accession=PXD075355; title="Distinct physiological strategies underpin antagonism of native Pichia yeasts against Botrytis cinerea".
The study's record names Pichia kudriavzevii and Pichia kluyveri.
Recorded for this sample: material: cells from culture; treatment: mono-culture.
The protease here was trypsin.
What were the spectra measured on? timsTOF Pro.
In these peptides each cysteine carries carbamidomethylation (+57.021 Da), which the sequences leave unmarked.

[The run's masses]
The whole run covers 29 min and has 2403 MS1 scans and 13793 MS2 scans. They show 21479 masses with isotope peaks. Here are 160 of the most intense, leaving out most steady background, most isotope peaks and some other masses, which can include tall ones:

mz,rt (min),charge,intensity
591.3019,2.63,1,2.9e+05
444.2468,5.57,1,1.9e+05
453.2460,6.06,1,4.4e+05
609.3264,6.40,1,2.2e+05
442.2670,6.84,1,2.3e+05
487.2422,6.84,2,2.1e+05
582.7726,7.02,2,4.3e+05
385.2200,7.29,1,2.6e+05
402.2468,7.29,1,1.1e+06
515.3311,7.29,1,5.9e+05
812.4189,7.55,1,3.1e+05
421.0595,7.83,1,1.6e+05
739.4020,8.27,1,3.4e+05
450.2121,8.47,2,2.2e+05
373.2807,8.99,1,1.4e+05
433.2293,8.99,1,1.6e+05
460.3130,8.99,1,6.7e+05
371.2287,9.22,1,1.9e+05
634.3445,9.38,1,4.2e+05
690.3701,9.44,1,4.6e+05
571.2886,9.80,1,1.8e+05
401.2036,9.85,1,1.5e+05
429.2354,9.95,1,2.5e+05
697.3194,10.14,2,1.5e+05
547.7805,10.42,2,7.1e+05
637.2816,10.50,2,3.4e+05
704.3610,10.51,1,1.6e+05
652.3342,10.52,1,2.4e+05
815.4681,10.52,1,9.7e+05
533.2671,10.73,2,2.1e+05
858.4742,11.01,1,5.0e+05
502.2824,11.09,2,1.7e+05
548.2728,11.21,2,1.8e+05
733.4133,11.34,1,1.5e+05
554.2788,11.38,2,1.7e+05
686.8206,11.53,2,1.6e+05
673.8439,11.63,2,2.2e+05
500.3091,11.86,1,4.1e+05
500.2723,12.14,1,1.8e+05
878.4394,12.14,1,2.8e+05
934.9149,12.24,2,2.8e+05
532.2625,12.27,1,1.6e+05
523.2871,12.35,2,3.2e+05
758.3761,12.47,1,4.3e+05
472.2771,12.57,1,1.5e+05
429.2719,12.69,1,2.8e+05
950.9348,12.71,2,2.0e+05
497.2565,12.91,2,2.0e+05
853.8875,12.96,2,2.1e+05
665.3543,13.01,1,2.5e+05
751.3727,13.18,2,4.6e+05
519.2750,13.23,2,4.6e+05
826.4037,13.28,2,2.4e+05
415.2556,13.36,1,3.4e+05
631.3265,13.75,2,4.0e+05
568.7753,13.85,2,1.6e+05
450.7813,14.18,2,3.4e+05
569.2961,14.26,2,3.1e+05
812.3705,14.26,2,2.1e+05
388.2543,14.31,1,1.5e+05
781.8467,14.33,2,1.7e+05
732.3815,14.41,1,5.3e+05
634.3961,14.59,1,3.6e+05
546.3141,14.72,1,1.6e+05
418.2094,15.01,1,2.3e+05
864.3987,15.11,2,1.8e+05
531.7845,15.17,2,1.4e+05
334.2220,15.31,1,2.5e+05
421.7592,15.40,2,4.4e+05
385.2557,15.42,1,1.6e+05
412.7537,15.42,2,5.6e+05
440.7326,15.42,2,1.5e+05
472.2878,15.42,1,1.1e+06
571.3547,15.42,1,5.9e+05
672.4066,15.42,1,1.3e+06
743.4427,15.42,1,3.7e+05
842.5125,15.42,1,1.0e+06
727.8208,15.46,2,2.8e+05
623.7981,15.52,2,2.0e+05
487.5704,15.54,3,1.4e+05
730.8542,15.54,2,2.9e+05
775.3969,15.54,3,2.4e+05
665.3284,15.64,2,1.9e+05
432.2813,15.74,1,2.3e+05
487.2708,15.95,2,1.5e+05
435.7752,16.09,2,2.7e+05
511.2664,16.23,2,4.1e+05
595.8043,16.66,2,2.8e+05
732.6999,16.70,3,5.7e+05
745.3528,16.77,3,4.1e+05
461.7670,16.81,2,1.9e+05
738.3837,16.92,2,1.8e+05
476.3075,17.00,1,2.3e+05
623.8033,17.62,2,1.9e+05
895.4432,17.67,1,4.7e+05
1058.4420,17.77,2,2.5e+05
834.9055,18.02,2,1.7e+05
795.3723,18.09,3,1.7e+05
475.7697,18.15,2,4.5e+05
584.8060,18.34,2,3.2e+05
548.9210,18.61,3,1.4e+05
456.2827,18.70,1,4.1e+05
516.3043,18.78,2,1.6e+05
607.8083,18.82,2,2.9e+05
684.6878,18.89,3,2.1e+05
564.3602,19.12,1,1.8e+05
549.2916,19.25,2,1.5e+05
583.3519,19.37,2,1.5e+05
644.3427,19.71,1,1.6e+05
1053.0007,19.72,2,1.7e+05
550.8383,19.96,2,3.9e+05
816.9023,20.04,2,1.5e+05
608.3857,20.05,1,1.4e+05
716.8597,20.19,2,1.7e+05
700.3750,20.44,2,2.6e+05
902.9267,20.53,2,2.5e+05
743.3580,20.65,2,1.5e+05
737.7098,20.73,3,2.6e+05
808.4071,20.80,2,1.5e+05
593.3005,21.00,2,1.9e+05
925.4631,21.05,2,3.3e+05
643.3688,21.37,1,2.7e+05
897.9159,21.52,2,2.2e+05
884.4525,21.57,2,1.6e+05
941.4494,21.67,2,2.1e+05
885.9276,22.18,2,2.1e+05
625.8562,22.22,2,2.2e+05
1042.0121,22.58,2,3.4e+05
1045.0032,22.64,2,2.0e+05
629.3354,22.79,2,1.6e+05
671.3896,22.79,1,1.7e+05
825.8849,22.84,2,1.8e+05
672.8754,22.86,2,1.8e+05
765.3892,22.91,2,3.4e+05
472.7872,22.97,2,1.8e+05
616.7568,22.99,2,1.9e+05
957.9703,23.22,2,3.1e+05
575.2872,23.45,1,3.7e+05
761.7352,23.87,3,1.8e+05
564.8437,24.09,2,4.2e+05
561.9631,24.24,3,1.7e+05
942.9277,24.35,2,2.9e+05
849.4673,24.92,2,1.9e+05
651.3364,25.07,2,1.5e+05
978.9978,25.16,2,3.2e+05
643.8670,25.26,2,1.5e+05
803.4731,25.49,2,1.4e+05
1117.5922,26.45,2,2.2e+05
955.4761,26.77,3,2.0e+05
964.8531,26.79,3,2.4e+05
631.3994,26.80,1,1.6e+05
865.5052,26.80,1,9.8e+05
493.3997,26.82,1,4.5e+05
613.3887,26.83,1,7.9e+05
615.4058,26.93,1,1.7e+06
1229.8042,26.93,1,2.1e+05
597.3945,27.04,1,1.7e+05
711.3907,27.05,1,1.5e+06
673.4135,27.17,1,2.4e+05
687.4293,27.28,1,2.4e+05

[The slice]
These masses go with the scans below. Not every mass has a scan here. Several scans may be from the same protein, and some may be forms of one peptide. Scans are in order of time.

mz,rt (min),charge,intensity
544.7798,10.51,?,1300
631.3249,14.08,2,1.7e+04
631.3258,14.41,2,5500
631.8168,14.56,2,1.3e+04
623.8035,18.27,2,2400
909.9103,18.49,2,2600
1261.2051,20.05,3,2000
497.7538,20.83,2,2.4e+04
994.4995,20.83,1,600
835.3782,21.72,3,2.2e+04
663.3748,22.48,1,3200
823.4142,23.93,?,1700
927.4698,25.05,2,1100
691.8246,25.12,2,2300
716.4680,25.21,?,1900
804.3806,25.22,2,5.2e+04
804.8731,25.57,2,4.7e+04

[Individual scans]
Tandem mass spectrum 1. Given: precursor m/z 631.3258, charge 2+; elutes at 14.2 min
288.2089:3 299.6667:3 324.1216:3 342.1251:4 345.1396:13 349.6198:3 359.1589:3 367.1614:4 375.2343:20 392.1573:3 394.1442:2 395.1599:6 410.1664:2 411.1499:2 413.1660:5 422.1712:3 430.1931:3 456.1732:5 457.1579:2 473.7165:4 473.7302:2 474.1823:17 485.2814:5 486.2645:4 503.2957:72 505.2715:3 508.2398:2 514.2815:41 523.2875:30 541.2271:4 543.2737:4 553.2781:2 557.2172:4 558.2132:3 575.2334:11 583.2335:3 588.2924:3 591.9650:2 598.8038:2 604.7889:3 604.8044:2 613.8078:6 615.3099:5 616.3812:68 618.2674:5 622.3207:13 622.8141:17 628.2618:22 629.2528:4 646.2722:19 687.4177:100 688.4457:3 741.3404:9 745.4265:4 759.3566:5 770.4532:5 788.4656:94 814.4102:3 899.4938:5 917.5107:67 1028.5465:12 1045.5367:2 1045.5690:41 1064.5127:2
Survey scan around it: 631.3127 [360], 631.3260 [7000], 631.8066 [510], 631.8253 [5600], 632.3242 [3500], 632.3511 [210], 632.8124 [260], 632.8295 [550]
What each peak is: {"b3": 345.1396, "internal QET": 359.1589, "y3": 375.2343, "internal QETA": 430.1931, "b4-H2O": 456.1732, "b4-NH3": 457.1579, "b4": 474.1823, "y4-H2O": 485.2814, "y4-NH3": 486.2645, "y4": 503.2957, "y9-H2O^2": 514.2815, "y9^2": 523.2875, "b5-H2O": 557.2172, "b5": 575.2334, "y5": 616.3812, "parent-H2O^2": 622.3207, "parent-NH3^2": 622.8141, "b6-H2O": 628.2618, "b6": 646.2722, "y6": 687.4177, "b7-H2O": 741.3404, "b7": 759.3566, "y7-H2O": 770.4532, "y7": 788.4656, "y8-H2O": 899.4938, "y8": 917.5107, "y9-NH3": 1028.5465, "y9": 1045.5690}
Proposed peptides:
  SEQETAIQSIR | 99%
Protein: Cell surface mannoprotein MP65 (JL09_g3586, A0A099NZ18)

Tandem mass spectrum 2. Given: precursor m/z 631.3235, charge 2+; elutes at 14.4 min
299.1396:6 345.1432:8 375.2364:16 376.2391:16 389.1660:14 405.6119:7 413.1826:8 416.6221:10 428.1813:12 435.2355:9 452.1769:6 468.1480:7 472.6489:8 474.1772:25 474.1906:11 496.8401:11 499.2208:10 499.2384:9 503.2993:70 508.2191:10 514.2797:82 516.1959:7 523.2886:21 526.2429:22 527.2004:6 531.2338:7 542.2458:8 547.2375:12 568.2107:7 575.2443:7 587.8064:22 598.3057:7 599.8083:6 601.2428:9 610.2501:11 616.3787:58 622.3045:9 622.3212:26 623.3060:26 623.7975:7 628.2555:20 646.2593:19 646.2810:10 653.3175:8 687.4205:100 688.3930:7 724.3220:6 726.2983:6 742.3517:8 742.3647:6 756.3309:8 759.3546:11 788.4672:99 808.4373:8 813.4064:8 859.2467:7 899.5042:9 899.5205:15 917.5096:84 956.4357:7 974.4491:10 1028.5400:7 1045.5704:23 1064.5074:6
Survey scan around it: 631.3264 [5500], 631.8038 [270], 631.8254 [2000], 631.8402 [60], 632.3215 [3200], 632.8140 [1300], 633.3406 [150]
Same precursor as scan 1 and at about the same time. Shared peaks include scan 1's y3, y4, y5, y6, y7, y8, y9 and y9^2.
What each peak is: {"b3": 345.1432, "y3": 375.2364, "b4": 474.1906, "y4": 503.2993, "y9-H2O^2": 514.2797, "y9^2": 523.2886, "y10^2": 587.8064, "y5": 616.3787, "parent-H2O^2": 622.3212, "b6-H2O": 628.2555, "b6": 646.2810, "y6": 687.4205, "b7": 759.3546, "y7": 788.4672, "y8-H2O": 899.5042, "y8": 917.5096, "b9-H2O": 956.4357, "b9": 974.4491, "y9-NH3": 1028.5400, "y9": 1045.5704}
Proposed peptides:
  SEQETAIQSIR | 99%
Protein: Cell surface mannoprotein MP65 (JL09_g3586, A0A099NZ18)

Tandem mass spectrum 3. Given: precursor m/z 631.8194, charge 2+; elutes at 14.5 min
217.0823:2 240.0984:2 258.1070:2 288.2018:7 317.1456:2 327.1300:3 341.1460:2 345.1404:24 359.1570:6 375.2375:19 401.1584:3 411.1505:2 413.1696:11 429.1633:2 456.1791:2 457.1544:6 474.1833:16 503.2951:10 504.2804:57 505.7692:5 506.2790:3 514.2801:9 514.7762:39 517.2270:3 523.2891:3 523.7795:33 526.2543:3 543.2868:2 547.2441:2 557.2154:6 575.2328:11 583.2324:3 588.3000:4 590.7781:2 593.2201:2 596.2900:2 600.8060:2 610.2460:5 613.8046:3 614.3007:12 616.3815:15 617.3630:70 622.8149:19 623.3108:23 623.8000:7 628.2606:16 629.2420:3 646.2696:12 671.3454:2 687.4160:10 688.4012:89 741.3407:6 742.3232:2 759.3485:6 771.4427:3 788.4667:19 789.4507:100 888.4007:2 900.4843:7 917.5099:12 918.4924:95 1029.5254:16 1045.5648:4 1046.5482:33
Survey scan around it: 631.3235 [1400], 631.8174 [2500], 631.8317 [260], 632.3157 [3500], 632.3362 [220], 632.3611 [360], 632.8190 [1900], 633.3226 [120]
Relative to scan 1, this peptide measures about 0.99 Da heavier. Shared peaks include that scan's b3, b4, b5, b6, b7 and y3. Moved by the same mass: scan 1's y4 to 504.2804, y5 to 617.3630, y6 to 688.4012, y7 to 789.4507, y8 to 918.4924.
What each peak is: {"b2": 217.0823, "internal EQ-H2O": 240.0984, "internal EQ": 258.1070, "y2": 288.2018, "a3": 317.1456, "b3-H2O": 327.1300, "internal QET-H2O": 341.1460, "b3": 345.1404, "internal QET": 359.1570, "y3": 375.2375, "b4-H2O": 456.1791, "b4-NH3": 457.1544, "b4": 474.1833, "y4": 504.2804, "y9-H2O^2": 514.7762, "y9^2": 523.7795, "b5-H2O": 557.2154, "b5": 575.2328, "y10^2": 588.3000, "y5": 617.3630, "parent-H2O^2": 622.8149, "parent-NH3^2": 623.3108, "b6-H2O": 628.2606, "b6-NH3": 629.2420, "b6": 646.2696, "y6": 688.4012, "b7-H2O": 741.3407, "b7-NH3": 742.3232, "b7": 759.3485, "y7-H2O": 771.4427, "y7": 789.4507, "b8": 888.4007, "y8-H2O": 900.4843, "y8": 918.4924, "y9-NH3": 1029.5254, "y9": 1046.5482}
Proposed peptides:
  SEQETAIQ[+0.9840]SIR | 99%
Protein: Cell surface mannoprotein MP65 (JL09_g3586, A0A099NZ18)

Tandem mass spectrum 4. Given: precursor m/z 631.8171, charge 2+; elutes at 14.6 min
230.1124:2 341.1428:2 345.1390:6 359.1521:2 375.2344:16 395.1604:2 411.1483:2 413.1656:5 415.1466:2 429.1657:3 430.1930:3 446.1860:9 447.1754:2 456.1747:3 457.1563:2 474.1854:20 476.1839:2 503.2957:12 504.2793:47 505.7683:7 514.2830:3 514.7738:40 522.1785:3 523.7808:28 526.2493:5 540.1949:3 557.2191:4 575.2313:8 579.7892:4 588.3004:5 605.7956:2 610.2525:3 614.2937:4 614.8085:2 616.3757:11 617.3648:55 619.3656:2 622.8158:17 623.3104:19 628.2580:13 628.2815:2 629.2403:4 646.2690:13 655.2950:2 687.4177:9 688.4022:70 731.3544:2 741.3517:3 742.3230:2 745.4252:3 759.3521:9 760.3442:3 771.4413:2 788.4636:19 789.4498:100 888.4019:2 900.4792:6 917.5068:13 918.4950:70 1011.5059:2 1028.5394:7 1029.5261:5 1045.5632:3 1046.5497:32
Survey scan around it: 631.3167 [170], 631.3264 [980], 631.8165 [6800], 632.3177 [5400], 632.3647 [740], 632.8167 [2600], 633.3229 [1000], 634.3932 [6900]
Same precursor as scan 3 and at about the same time. Recurring here: scan 3's y4, y5, y6, y7, y8, y9, y9^2 and y10^2.
What each peak is: {"b3": 345.1390, "y3": 375.2344, "internal QETA": 430.1930, "a4": 446.1860, "b4-H2O": 456.1747, "b4-NH3": 457.1563, "b4": 474.1854, "y4": 504.2793, "y9-H2O^2": 514.7738, "y9^2": 523.7808, "b5-H2O": 557.2191, "b5": 575.2313, "y10-NH3^2": 579.7892, "y10^2": 588.3004, "y5": 617.3648, "parent-H2O^2": 622.8158, "parent-NH3^2": 623.3104, "b6-H2O": 628.2580, "b6-NH3": 629.2403, "b6": 646.2690, "y6": 688.4022, "a7": 731.3544, "b7-H2O": 741.3517, "b7-NH3": 742.3230, "b7": 759.3521, "y7-H2O": 771.4413, "y7": 789.4498, "b8": 888.4019, "y8-H2O": 900.4792, "y8": 918.4950, "y9-H2O": 1028.5394, "y9-NH3": 1029.5261, "y9": 1046.5497}
Proposed peptides:
  SEQETAIQ[+0.9840]SIR | 99%
Protein: Cell surface mannoprotein MP65 (JL09_g3586, A0A099NZ18)

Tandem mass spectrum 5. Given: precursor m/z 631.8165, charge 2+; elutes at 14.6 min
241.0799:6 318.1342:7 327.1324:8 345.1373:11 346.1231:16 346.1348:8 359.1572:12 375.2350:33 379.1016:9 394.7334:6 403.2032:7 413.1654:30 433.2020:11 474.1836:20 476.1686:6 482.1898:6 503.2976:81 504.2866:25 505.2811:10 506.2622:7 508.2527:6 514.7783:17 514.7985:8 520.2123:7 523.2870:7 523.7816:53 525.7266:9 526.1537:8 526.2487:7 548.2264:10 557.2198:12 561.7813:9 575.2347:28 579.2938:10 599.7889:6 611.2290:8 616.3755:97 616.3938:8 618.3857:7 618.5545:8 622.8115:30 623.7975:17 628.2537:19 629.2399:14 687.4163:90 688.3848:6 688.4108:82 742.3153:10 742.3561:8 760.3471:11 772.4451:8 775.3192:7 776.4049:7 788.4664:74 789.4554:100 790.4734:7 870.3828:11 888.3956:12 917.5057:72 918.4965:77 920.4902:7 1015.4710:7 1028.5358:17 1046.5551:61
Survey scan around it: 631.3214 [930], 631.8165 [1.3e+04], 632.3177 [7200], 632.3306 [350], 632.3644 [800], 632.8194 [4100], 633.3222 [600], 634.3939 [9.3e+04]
What each peak is: {"a3": 318.1342, "b3": 346.1231, "y3": 375.2350, "y7^2": 394.7334, "y4": 503.2976, "y9-H2O^2": 514.7783, "y9^2": 523.7816, "y10-H2O^2": 579.2938, "y5": 616.3755, "parent-H2O^2": 622.8115, "b6-H2O": 629.2399, "y6": 687.4163, "b7-H2O": 742.3153, "b7": 760.3471, "y7": 788.4664, "b8-H2O": 870.3828, "b8": 888.3956, "y8": 917.5057, "y9-H2O": 1028.5358, "y9": 1046.5551}
Proposed peptides:
  SEQ[+0.9840]ETAIQSIR | 35%
  SEQETAIQSIR picked at isotope +1 | 30%
  SEQETAIQ[+0.9840]SIR | 5%
Protein: Cell surface mannoprotein MP65 (JL09_g3586, A0A099NZ18), if the peptide is right

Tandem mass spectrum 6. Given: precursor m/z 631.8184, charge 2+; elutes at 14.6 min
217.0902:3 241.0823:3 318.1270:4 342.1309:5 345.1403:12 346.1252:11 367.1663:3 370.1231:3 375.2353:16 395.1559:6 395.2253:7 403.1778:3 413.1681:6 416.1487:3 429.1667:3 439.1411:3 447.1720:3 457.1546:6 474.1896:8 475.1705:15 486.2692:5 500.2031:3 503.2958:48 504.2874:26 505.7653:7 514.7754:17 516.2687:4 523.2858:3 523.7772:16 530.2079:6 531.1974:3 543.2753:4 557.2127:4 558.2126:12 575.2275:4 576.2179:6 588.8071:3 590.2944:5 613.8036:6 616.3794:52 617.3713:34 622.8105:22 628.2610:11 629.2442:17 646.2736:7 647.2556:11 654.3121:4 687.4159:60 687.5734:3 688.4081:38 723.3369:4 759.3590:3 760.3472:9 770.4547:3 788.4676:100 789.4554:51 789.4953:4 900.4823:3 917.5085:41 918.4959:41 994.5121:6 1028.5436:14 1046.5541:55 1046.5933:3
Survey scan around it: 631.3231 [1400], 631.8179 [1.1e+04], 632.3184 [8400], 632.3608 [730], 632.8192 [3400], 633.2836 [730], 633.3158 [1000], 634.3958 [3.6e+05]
Same precursor as scan 3 and at about the same time. A modification may sit on another residue here, which would move the fragments between the two sites. The peaks in common include that scan's y3, y9 and y9^2.
What each peak is: {"a3": 318.1270, "b3": 346.1252, "y3": 375.2353, "a4": 447.1720, "b4-H2O": 457.1546, "b4": 475.1705, "y4-NH3": 486.2692, "y4": 503.2958, "y9-H2O^2": 514.7754, "y9^2": 523.7772, "b5-H2O": 558.2126, "b5": 576.2179, "y5": 616.3794, "parent-H2O^2": 622.8105, "b6-H2O": 629.2442, "b6": 647.2556, "y6": 687.4159, "b7": 760.3472, "y7-H2O": 770.4547, "y7": 788.4676, "y8-NH3": 900.4823, "y8": 917.5085, "y9-H2O": 1028.5436, "y9": 1046.5541}
Proposed peptides:
  SEQ[+0.9840]ETAIQSIR | 90%
Protein: Cell surface mannoprotein MP65 (JL09_g3586, A0A099NZ18)

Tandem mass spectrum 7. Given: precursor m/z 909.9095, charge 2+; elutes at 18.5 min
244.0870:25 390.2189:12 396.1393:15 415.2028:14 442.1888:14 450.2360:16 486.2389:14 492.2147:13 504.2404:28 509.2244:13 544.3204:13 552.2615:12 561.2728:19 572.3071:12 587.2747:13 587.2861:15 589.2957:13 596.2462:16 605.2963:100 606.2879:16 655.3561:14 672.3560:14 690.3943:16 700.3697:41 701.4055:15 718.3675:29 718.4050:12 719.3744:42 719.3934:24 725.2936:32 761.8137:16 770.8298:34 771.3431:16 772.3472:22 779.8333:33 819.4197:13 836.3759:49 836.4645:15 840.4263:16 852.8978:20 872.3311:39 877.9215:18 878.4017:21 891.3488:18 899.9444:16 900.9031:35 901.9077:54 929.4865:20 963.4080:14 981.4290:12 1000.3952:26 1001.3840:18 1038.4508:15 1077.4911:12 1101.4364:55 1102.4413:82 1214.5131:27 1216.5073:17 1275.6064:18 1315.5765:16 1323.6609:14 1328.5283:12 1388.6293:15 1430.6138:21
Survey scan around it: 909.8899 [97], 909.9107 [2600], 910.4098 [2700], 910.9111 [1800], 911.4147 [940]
What each peak is: no ion series assigned
Proposed peptides: no peptide assigned

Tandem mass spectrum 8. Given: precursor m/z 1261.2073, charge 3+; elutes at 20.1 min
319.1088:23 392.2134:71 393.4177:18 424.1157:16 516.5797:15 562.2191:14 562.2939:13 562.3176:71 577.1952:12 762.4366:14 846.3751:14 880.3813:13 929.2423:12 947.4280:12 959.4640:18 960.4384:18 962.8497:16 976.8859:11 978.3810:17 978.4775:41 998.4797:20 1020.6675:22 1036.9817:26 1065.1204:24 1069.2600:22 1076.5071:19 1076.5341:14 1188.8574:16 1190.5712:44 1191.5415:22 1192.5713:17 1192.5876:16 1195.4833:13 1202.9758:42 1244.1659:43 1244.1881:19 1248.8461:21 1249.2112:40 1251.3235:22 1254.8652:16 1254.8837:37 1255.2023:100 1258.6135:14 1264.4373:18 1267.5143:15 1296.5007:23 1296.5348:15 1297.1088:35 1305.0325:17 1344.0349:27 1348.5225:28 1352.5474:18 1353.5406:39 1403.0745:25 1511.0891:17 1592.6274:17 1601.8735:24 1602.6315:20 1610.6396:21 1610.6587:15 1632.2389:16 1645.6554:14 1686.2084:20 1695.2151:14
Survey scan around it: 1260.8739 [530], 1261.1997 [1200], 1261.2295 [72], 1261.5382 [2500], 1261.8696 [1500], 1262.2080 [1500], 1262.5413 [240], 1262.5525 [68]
What each peak is: no ion series assigned
Proposed peptides: no peptide assigned

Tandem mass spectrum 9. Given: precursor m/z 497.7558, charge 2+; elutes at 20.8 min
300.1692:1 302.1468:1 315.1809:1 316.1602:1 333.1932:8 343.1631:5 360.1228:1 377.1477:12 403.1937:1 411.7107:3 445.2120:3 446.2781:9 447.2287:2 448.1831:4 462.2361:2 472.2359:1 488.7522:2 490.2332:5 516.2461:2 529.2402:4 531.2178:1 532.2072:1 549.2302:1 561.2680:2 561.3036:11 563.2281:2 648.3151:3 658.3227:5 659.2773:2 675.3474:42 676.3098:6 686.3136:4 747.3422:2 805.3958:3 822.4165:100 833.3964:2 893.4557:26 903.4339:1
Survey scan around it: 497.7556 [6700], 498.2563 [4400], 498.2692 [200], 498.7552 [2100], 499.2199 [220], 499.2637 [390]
What each peak is: {"internal LW": 300.1692, "b3-H2O": 302.1468, "y2-H2O": 315.1809, "y2": 333.1932, "internal NDL": 343.1631, "internal FND": 377.1477, "y6-NH3^2": 403.1937, "y6^2": 411.7107, "y3": 446.2781, "y7^2": 447.2287, "internal AFND": 448.1831, "parent-H2O^2": 488.7522, "internal FNDL": 490.2332, "internal NDLW": 529.2402, "b5-H2O": 531.2178, "b5-NH3": 532.2072, "b5": 549.2302, "y4": 561.3036, "y5-NH3": 658.3227, "y5": 675.3474, "y6-NH3": 805.3958, "y6": 822.4165, "y7": 893.4557}
Proposed peptides:
  TAFNDLWK | 99%
Protein: Cell surface mannoprotein MP65 (JL09_g3586, A0A099NZ18)

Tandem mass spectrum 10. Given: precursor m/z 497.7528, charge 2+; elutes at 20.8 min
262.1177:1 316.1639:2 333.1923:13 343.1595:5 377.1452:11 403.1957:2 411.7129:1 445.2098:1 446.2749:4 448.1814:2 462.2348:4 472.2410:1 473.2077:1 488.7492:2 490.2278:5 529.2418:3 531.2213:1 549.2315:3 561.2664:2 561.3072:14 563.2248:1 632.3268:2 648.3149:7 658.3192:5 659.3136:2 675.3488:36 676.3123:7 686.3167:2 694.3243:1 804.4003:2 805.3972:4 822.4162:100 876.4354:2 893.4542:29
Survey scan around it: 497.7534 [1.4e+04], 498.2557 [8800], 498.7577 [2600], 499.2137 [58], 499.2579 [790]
The same precursor as scan 9 and at about the same time. Shared peaks include scan 9's b5, y2, y3, y4, y5, y6, y6^2 and y7.
What each peak is: {"internal FN": 262.1177, "y2-NH3": 316.1639, "y2": 333.1923, "internal NDL": 343.1595, "internal FND": 377.1452, "y6-NH3^2": 403.1957, "y6^2": 411.7129, "y3": 446.2749, "internal AFND": 448.1814, "parent-H2O^2": 488.7492, "internal FNDL": 490.2278, "internal NDLW": 529.2418, "b5-H2O": 531.2213, "b5": 549.2315, "y4": 561.3072, "y5-NH3": 658.3192, "y5": 675.3488, "y6-H2O": 804.4003, "y6-NH3": 805.3972, "y6": 822.4162, "y7-NH3": 876.4354, "y7": 893.4542}
Proposed peptides:
  TAFNDLWK | 99%
Protein: Cell surface mannoprotein MP65 (JL09_g3586, A0A099NZ18)

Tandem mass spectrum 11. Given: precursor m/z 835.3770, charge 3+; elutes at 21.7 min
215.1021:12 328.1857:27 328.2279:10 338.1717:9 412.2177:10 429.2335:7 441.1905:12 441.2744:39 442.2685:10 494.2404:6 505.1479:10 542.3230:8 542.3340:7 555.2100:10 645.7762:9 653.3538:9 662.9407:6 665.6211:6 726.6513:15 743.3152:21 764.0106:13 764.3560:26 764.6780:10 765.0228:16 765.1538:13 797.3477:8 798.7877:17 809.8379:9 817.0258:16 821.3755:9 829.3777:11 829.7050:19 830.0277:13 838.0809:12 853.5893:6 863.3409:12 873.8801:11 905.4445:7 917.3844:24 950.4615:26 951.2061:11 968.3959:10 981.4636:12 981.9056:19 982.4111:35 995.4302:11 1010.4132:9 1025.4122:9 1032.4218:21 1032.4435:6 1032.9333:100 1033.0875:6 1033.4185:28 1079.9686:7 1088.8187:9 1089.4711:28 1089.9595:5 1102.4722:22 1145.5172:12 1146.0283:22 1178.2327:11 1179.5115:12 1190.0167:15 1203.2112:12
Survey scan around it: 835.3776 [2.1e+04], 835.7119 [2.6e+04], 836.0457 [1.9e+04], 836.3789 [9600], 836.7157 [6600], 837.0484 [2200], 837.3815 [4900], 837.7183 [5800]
What each peak is: no ion series assigned
Proposed peptides: unassigned

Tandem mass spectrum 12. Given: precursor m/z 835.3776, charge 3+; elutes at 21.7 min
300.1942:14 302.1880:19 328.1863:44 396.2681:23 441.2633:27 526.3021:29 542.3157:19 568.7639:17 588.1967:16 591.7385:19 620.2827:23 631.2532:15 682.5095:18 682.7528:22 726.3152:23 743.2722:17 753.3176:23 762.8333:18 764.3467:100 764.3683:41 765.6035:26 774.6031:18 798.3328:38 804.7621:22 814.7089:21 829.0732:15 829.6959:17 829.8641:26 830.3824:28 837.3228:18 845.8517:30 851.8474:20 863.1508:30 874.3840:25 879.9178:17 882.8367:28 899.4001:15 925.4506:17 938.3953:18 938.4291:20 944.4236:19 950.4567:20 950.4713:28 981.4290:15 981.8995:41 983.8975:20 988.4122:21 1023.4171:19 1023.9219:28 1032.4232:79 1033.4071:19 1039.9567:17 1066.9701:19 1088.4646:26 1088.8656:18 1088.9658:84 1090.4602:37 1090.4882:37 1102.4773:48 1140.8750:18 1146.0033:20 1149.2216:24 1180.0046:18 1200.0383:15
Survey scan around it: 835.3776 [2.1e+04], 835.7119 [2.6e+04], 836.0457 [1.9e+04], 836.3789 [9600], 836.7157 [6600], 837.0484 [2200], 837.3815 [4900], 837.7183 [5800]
What each peak is: no ion series assigned
Proposed peptides: no reliable match

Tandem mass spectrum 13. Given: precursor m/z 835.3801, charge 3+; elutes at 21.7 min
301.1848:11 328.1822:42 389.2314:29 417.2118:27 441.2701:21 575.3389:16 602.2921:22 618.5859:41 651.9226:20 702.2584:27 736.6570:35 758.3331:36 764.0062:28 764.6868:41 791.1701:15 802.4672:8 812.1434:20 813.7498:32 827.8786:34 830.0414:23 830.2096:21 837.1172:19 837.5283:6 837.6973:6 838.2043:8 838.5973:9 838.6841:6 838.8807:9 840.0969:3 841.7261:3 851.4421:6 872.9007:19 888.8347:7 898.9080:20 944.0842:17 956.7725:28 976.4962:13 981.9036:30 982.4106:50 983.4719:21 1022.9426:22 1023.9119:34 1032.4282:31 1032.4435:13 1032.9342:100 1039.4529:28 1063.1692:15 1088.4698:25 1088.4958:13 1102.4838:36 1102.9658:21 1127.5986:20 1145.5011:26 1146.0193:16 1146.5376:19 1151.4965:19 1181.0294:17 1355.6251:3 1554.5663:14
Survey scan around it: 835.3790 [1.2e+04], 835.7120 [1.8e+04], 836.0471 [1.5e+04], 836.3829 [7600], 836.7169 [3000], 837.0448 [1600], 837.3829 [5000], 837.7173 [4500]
What each peak is: {"y3": 301.1848, "b3": 328.1822, "b4": 441.2701, "y21^3": 764.0062, "y18^2": 981.9036, "y18^2 iso1": 982.4106, "y19-NH3^2": 1023.9119, "y19^2": 1032.4282, "b9": 1039.4529, "y21^2": 1145.5011}
Proposed peptides:
  DVLITESGWPTQGTAYGTCQPGK plus a potassium ion in place of a proton (+37.956 Da), site not determined | 40%
Protein: Cell surface mannoprotein MP65 (JL09_g3586, A0A099NZ18), if the peptide is right

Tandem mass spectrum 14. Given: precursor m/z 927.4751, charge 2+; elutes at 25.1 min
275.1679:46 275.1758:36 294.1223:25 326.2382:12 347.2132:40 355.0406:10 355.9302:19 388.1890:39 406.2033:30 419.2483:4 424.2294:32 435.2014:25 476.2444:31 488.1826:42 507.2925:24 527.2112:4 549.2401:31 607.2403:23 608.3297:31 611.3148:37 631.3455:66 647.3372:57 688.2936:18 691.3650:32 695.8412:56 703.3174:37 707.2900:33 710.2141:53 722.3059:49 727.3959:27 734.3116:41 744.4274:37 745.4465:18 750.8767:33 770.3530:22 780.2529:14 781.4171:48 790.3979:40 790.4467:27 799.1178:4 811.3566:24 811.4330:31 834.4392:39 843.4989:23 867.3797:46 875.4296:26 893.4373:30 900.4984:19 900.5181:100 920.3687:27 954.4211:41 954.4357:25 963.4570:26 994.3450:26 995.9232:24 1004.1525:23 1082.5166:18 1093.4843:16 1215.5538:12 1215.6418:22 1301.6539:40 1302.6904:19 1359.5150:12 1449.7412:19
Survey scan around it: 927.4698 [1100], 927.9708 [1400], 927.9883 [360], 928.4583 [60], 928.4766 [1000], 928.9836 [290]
What each peak is: {"y3": 275.1679, "b3-H2O": 388.1890, "b3": 406.2033, "y7": 631.3455, "y8-NH3": 727.3959, "y8": 744.4274, "y16^2": 781.4171, "y9": 843.4989, "y10": 900.5181, "b8": 954.4211, "b10-NH3": 1093.4843, "y14": 1301.6539}
Proposed peptides:
  EYIFSENAGVLGDIAAGK | 90%
Protein: 1,3-beta-glucan synthase (FKS1, Q4U2W2)

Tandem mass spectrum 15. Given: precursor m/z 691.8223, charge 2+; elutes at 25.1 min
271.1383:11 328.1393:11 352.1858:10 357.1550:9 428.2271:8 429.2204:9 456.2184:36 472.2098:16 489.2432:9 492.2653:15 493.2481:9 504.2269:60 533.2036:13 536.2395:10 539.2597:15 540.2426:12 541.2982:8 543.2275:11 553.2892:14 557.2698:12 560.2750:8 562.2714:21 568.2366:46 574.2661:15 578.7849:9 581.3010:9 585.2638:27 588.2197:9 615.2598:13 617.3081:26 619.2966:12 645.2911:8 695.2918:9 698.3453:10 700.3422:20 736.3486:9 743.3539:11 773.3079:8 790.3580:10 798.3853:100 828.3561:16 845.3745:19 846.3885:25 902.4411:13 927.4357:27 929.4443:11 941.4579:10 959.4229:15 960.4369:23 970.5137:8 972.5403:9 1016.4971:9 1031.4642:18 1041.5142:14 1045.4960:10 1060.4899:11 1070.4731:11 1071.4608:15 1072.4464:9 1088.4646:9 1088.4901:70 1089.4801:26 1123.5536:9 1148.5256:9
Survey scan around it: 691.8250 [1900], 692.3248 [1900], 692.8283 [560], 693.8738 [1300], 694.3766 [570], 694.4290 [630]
What each peak is: {"y3": 352.1858, "b4": 357.1550, "a5": 428.2271, "b5": 456.2184, "internal PYWG": 504.2269, "a6": 557.2698, "b6-NH3": 568.2366, "b6": 585.2638, "internal PYWGI": 617.3081, "y6": 798.3853, "b8-NH3": 828.3561, "b8": 845.3745, "y7": 927.4357, "b9": 1031.4642, "a10": 1060.4899, "b10-H2O": 1070.4731, "b10-NH3": 1071.4608, "b10": 1088.4901}
Proposed peptides:
  GQNGVEPYWGIY | 99%
Protein: Cell surface mannoprotein MP65 (JL09_g3586, A0A099NZ18)

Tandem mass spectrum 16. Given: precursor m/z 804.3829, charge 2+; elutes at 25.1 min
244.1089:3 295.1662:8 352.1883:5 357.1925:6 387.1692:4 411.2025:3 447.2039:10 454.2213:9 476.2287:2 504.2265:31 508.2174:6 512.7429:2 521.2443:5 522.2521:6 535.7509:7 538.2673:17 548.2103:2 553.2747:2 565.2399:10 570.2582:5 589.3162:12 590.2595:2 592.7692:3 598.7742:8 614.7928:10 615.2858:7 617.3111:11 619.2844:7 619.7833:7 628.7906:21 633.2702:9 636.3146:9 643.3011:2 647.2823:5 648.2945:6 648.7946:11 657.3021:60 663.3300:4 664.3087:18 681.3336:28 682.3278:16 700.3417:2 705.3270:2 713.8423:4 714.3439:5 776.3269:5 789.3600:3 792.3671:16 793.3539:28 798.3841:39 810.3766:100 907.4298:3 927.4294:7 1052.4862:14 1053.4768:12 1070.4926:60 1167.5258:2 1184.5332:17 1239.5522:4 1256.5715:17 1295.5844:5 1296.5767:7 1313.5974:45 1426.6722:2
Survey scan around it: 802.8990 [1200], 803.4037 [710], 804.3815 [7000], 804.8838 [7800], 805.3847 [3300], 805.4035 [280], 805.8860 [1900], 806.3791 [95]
Relative to scan 15, the neutral mass is about 225.12 Da heavier. Shared peaks include scan 15's y3, y6 and y7. Shifted by that mass: scan 15's b5 to 681.3336 (b7 here), b6 to 810.3766 (b8 here), b8 to 1070.4926 (b10 here), b9 to 1256.5715 (b11 here), b10 to 1313.5974 (b12 here).
What each peak is: {"internal WG": 244.1089, "y2": 295.1662, "y3": 352.1883, "internal WGI": 357.1925, "b4": 411.2025, "internal PYW": 447.2039, "internal PYWG": 504.2265, "b5-NH3": 508.2174, "y4": 538.2673, "internal PGQNGV": 553.2747, "b6-NH3": 565.2399, "internal PYWGI": 617.3111, "b7-NH3": 664.3087, "b7": 681.3336, "b8-H2O": 792.3671, "b8-NH3": 793.3539, "y6": 798.3841, "b8": 810.3766, "b9": 907.4298, "y7": 927.4294, "b10-H2O": 1052.4862, "b10-NH3": 1053.4768, "b10": 1070.4926, "b11-NH3": 1239.5522, "b11": 1256.5715, "b12-H2O": 1295.5844, "b12-NH3": 1296.5767, "b12": 1313.5974, "b13": 1426.6722}
Proposed peptides:
  QPGQNGVEPYWGIY | 99%
Protein: Cell surface mannoprotein MP65 (JL09_g3586, A0A099NZ18)

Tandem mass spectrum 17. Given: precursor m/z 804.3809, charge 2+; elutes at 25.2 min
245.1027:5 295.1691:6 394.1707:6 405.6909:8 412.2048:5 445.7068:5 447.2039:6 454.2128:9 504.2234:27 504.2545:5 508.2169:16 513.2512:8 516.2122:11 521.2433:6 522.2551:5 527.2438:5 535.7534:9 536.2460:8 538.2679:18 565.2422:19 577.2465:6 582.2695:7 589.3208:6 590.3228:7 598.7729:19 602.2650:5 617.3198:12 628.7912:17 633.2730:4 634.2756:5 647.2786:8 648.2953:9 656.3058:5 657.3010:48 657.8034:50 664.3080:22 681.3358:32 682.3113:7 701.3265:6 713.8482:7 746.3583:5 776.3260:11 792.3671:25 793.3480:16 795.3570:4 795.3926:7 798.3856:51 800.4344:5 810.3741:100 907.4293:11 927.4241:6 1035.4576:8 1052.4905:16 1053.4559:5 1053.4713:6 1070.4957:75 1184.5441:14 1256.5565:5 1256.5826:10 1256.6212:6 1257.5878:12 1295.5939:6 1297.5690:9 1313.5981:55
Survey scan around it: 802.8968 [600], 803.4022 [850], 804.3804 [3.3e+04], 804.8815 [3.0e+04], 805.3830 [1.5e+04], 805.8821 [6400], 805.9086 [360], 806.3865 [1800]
The same precursor as scan 16 and at about the same time. Recurring here: that scan's b9, b10, b11, b12, y2, y4, y6 and y7.
What each peak is: {"y2": 295.1691, "b4-NH3": 394.1707, "internal PYW": 447.2039, "internal PYWG": 504.2234, "b5-NH3": 508.2169, "y4": 538.2679, "b6-NH3": 565.2422, "b6": 582.2695, "b7-NH3": 664.3080, "b7": 681.3358, "y5": 701.3265, "b8-H2O": 792.3671, "b8-NH3": 793.3480, "y6": 798.3856, "b8": 810.3741, "b9": 907.4293, "y7": 927.4241, "b10-H2O": 1052.4905, "b10-NH3": 1053.4559, "b10": 1070.4957, "b11": 1256.5565, "b12-H2O": 1295.5939, "b12": 1313.5981}
Proposed peptides:
  QPGQNGVEPYWGIY | 99%
Protein: Cell surface mannoprotein MP65 (JL09_g3586, A0A099NZ18)

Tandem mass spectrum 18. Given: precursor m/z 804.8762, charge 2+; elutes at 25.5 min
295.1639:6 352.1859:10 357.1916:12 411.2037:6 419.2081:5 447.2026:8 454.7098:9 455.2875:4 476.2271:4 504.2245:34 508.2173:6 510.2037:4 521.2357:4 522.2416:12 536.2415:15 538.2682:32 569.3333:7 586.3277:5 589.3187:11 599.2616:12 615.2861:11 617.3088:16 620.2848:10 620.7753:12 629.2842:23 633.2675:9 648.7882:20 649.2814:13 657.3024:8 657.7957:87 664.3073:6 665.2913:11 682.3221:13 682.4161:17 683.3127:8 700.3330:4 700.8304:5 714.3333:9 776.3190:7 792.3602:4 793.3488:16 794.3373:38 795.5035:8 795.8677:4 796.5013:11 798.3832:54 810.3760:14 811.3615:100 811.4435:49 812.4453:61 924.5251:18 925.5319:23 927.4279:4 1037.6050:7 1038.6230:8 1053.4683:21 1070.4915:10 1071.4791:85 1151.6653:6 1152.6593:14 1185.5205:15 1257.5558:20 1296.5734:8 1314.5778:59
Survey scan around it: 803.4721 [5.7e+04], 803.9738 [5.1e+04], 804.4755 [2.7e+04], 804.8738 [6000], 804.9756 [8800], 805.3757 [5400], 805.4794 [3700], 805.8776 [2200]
Compared with scan 16, this peptide measures about 0.99 Da heavier. Shared peaks include scan 16's b4, y2, y3, y4, y6 and y7. Moved by the same mass: that scan's b7 to 682.3221, b8 to 811.3615, b10 to 1071.4791, b11 to 1257.5558, b12 to 1314.5778.
What each peak is: {"y2": 295.1639, "y3": 352.1859, "internal WGI": 357.1916, "b4": 411.2037, "internal PYW": 447.2026, "internal PYWG": 504.2245, "b5-H2O": 508.2173, "y4": 538.2682, "internal PYWGI": 617.3088, "b7-H2O": 664.3073, "b7-NH3": 665.2913, "b7": 682.3221, "b8-H2O": 793.3488, "b8-NH3": 794.3373, "parent-H2O^2": 795.8677, "y6": 798.3832, "b8": 811.3615, "y7": 927.4279, "b10-H2O": 1053.4683, "b10": 1071.4791, "b11": 1257.5558, "b12-H2O": 1296.5734, "b12": 1314.5778}
Proposed peptides:
  QPGQN[+0.9840]GVEPYWGIY | 85%
Protein: Cell surface mannoprotein MP65 (JL09_g3586, A0A099NZ18)

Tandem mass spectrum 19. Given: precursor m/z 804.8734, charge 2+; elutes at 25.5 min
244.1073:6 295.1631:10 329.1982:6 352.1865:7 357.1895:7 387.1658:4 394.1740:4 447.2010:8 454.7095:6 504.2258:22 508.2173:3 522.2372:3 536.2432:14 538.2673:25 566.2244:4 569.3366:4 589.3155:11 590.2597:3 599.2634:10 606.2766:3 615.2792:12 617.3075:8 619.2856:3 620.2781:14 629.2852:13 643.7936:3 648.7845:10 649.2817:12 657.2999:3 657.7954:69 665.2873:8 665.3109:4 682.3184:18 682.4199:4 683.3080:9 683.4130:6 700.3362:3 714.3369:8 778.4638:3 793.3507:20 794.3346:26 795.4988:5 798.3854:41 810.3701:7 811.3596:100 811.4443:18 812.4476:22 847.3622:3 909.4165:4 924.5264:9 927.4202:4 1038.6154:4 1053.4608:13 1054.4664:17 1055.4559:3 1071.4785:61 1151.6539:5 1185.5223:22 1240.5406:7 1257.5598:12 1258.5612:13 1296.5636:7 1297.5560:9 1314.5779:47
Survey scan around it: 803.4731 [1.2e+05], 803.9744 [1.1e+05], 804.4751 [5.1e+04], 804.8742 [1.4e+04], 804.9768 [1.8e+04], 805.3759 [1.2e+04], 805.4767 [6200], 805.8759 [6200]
The same precursor as scan 18 and at about the same time. Shared peaks include that scan's b10, b11, b12, y2, y3, y4, y6 and y7.
What each peak is: {"internal WG": 244.1073, "y2": 295.1631, "y3": 352.1865, "b4-NH3": 394.1740, "internal PYW": 447.2010, "internal PYWG": 504.2258, "b5-H2O": 508.2173, "y4": 538.2673, "b6-NH3": 566.2244, "internal PYWGI": 617.3075, "b7-NH3": 665.2873, "b7": 682.3184, "b8-H2O": 793.3507, "b8-NH3": 794.3346, "y6": 798.3854, "b8": 811.3596, "y7-H2O": 909.4165, "y7": 927.4202, "b10-H2O": 1053.4608, "b10-H2O iso1": 1054.4664, "b10": 1071.4785, "b11-NH3": 1240.5406, "b11": 1257.5598, "b11 iso1": 1258.5612, "b12-H2O": 1296.5636, "b12-NH3": 1297.5560, "b12": 1314.5779}
Proposed peptides:
  QPGQN[+0.9840]GVEPYWGIY | 80%
  QPGQ[+0.9840]NGVEPYWGIY | 10%
The site of the modification is ambiguous.
Protein: Cell surface mannoprotein MP65 (JL09_g3586, A0A099NZ18)

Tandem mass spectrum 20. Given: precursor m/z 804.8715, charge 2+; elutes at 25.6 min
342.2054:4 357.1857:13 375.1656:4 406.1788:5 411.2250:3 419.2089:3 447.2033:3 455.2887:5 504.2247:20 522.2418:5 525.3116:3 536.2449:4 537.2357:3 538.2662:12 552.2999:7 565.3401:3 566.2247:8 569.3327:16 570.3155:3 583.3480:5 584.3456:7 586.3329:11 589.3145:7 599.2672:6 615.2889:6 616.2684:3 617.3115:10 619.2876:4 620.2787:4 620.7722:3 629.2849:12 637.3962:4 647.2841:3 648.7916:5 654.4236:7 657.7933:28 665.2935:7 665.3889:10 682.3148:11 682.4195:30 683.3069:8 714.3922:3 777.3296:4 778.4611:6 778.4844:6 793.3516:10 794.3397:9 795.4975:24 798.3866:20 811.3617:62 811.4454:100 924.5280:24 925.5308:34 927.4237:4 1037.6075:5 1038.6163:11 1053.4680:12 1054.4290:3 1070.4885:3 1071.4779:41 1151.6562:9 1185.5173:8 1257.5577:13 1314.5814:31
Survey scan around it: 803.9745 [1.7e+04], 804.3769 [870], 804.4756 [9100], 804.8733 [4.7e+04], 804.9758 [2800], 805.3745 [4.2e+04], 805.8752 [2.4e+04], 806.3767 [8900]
Same precursor as scan 18 and at about the same time. Recurring here: that scan's b7, b8, b10, b11, b12, y4, y6 and y7.
What each peak is: {"internal PYW": 447.2033, "internal PYWG": 504.2247, "y4": 538.2662, "b6-NH3": 566.2247, "internal PYWGI": 617.3115, "b7-NH3": 665.2935, "b7": 682.3148, "b8-H2O": 793.3516, "b8-NH3": 794.3397, "y6": 798.3866, "b8": 811.3617, "y7": 927.4237, "b10-H2O": 1053.4680, "b10": 1071.4779, "b11": 1257.5577, "b12": 1314.5814}
Proposed peptides:
  QPGQN[+0.9840]GVEPYWGIY | 75%
  QPGQ[+0.9840]NGVEPYWGIY | 10%
The site of the modification is ambiguous.
Protein: Cell surface mannoprotein MP65 (JL09_g3586, A0A099NZ18)

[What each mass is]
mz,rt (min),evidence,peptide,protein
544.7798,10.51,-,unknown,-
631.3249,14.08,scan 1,SEQETAIQSIR,Cell surface mannoprotein MP65 (A0A099NZ18)
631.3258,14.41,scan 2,SEQETAIQSIR,Cell surface mannoprotein MP65 (A0A099NZ18)
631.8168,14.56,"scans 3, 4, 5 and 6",SEQETAIQ[+0.9840]SIR,Cell surface mannoprotein MP65 (A0A099NZ18)
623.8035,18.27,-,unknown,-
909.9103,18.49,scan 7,unknown,-
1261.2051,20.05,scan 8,unknown,-
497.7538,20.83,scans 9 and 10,TAFNDLWK,Cell surface mannoprotein MP65 (A0A099NZ18)
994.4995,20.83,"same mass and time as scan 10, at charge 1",TAFNDLWK,Cell surface mannoprotein MP65 (A0A099NZ18)
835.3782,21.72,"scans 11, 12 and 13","DVLITESGWPTQGTAYGTCQPGK plus a potassium ion in place of a proton (+37.956 Da), site not determined (only a guess)","Cell surface mannoprotein MP65 (A0A099NZ18), if the peptide is right"
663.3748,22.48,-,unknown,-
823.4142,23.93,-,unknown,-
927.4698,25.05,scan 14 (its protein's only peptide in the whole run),EYIFSENAGVLGDIAAGK,FKS1 (rests on one peptide)
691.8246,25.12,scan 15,GQNGVEPYWGIY,Cell surface mannoprotein MP65 (A0A099NZ18)
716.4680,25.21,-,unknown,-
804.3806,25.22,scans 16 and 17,QPGQNGVEPYWGIY,Cell surface mannoprotein MP65 (A0A099NZ18)
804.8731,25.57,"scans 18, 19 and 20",QPGQN[+0.9840]GVEPYWGIY,Cell surface mannoprotein MP65 (A0A099NZ18)

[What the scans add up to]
- Scans 1, 2, 3, 4, 6, 9, 10, 15, 16, 17, 18, 19 and 20: 4 peptides of Cell surface mannoprotein MP65 (JL09_g3586, A0A099NZ18). These scans cover residues 338-348 and 359-380 of its 380 residues. Scans 5 and 13 may belong here too.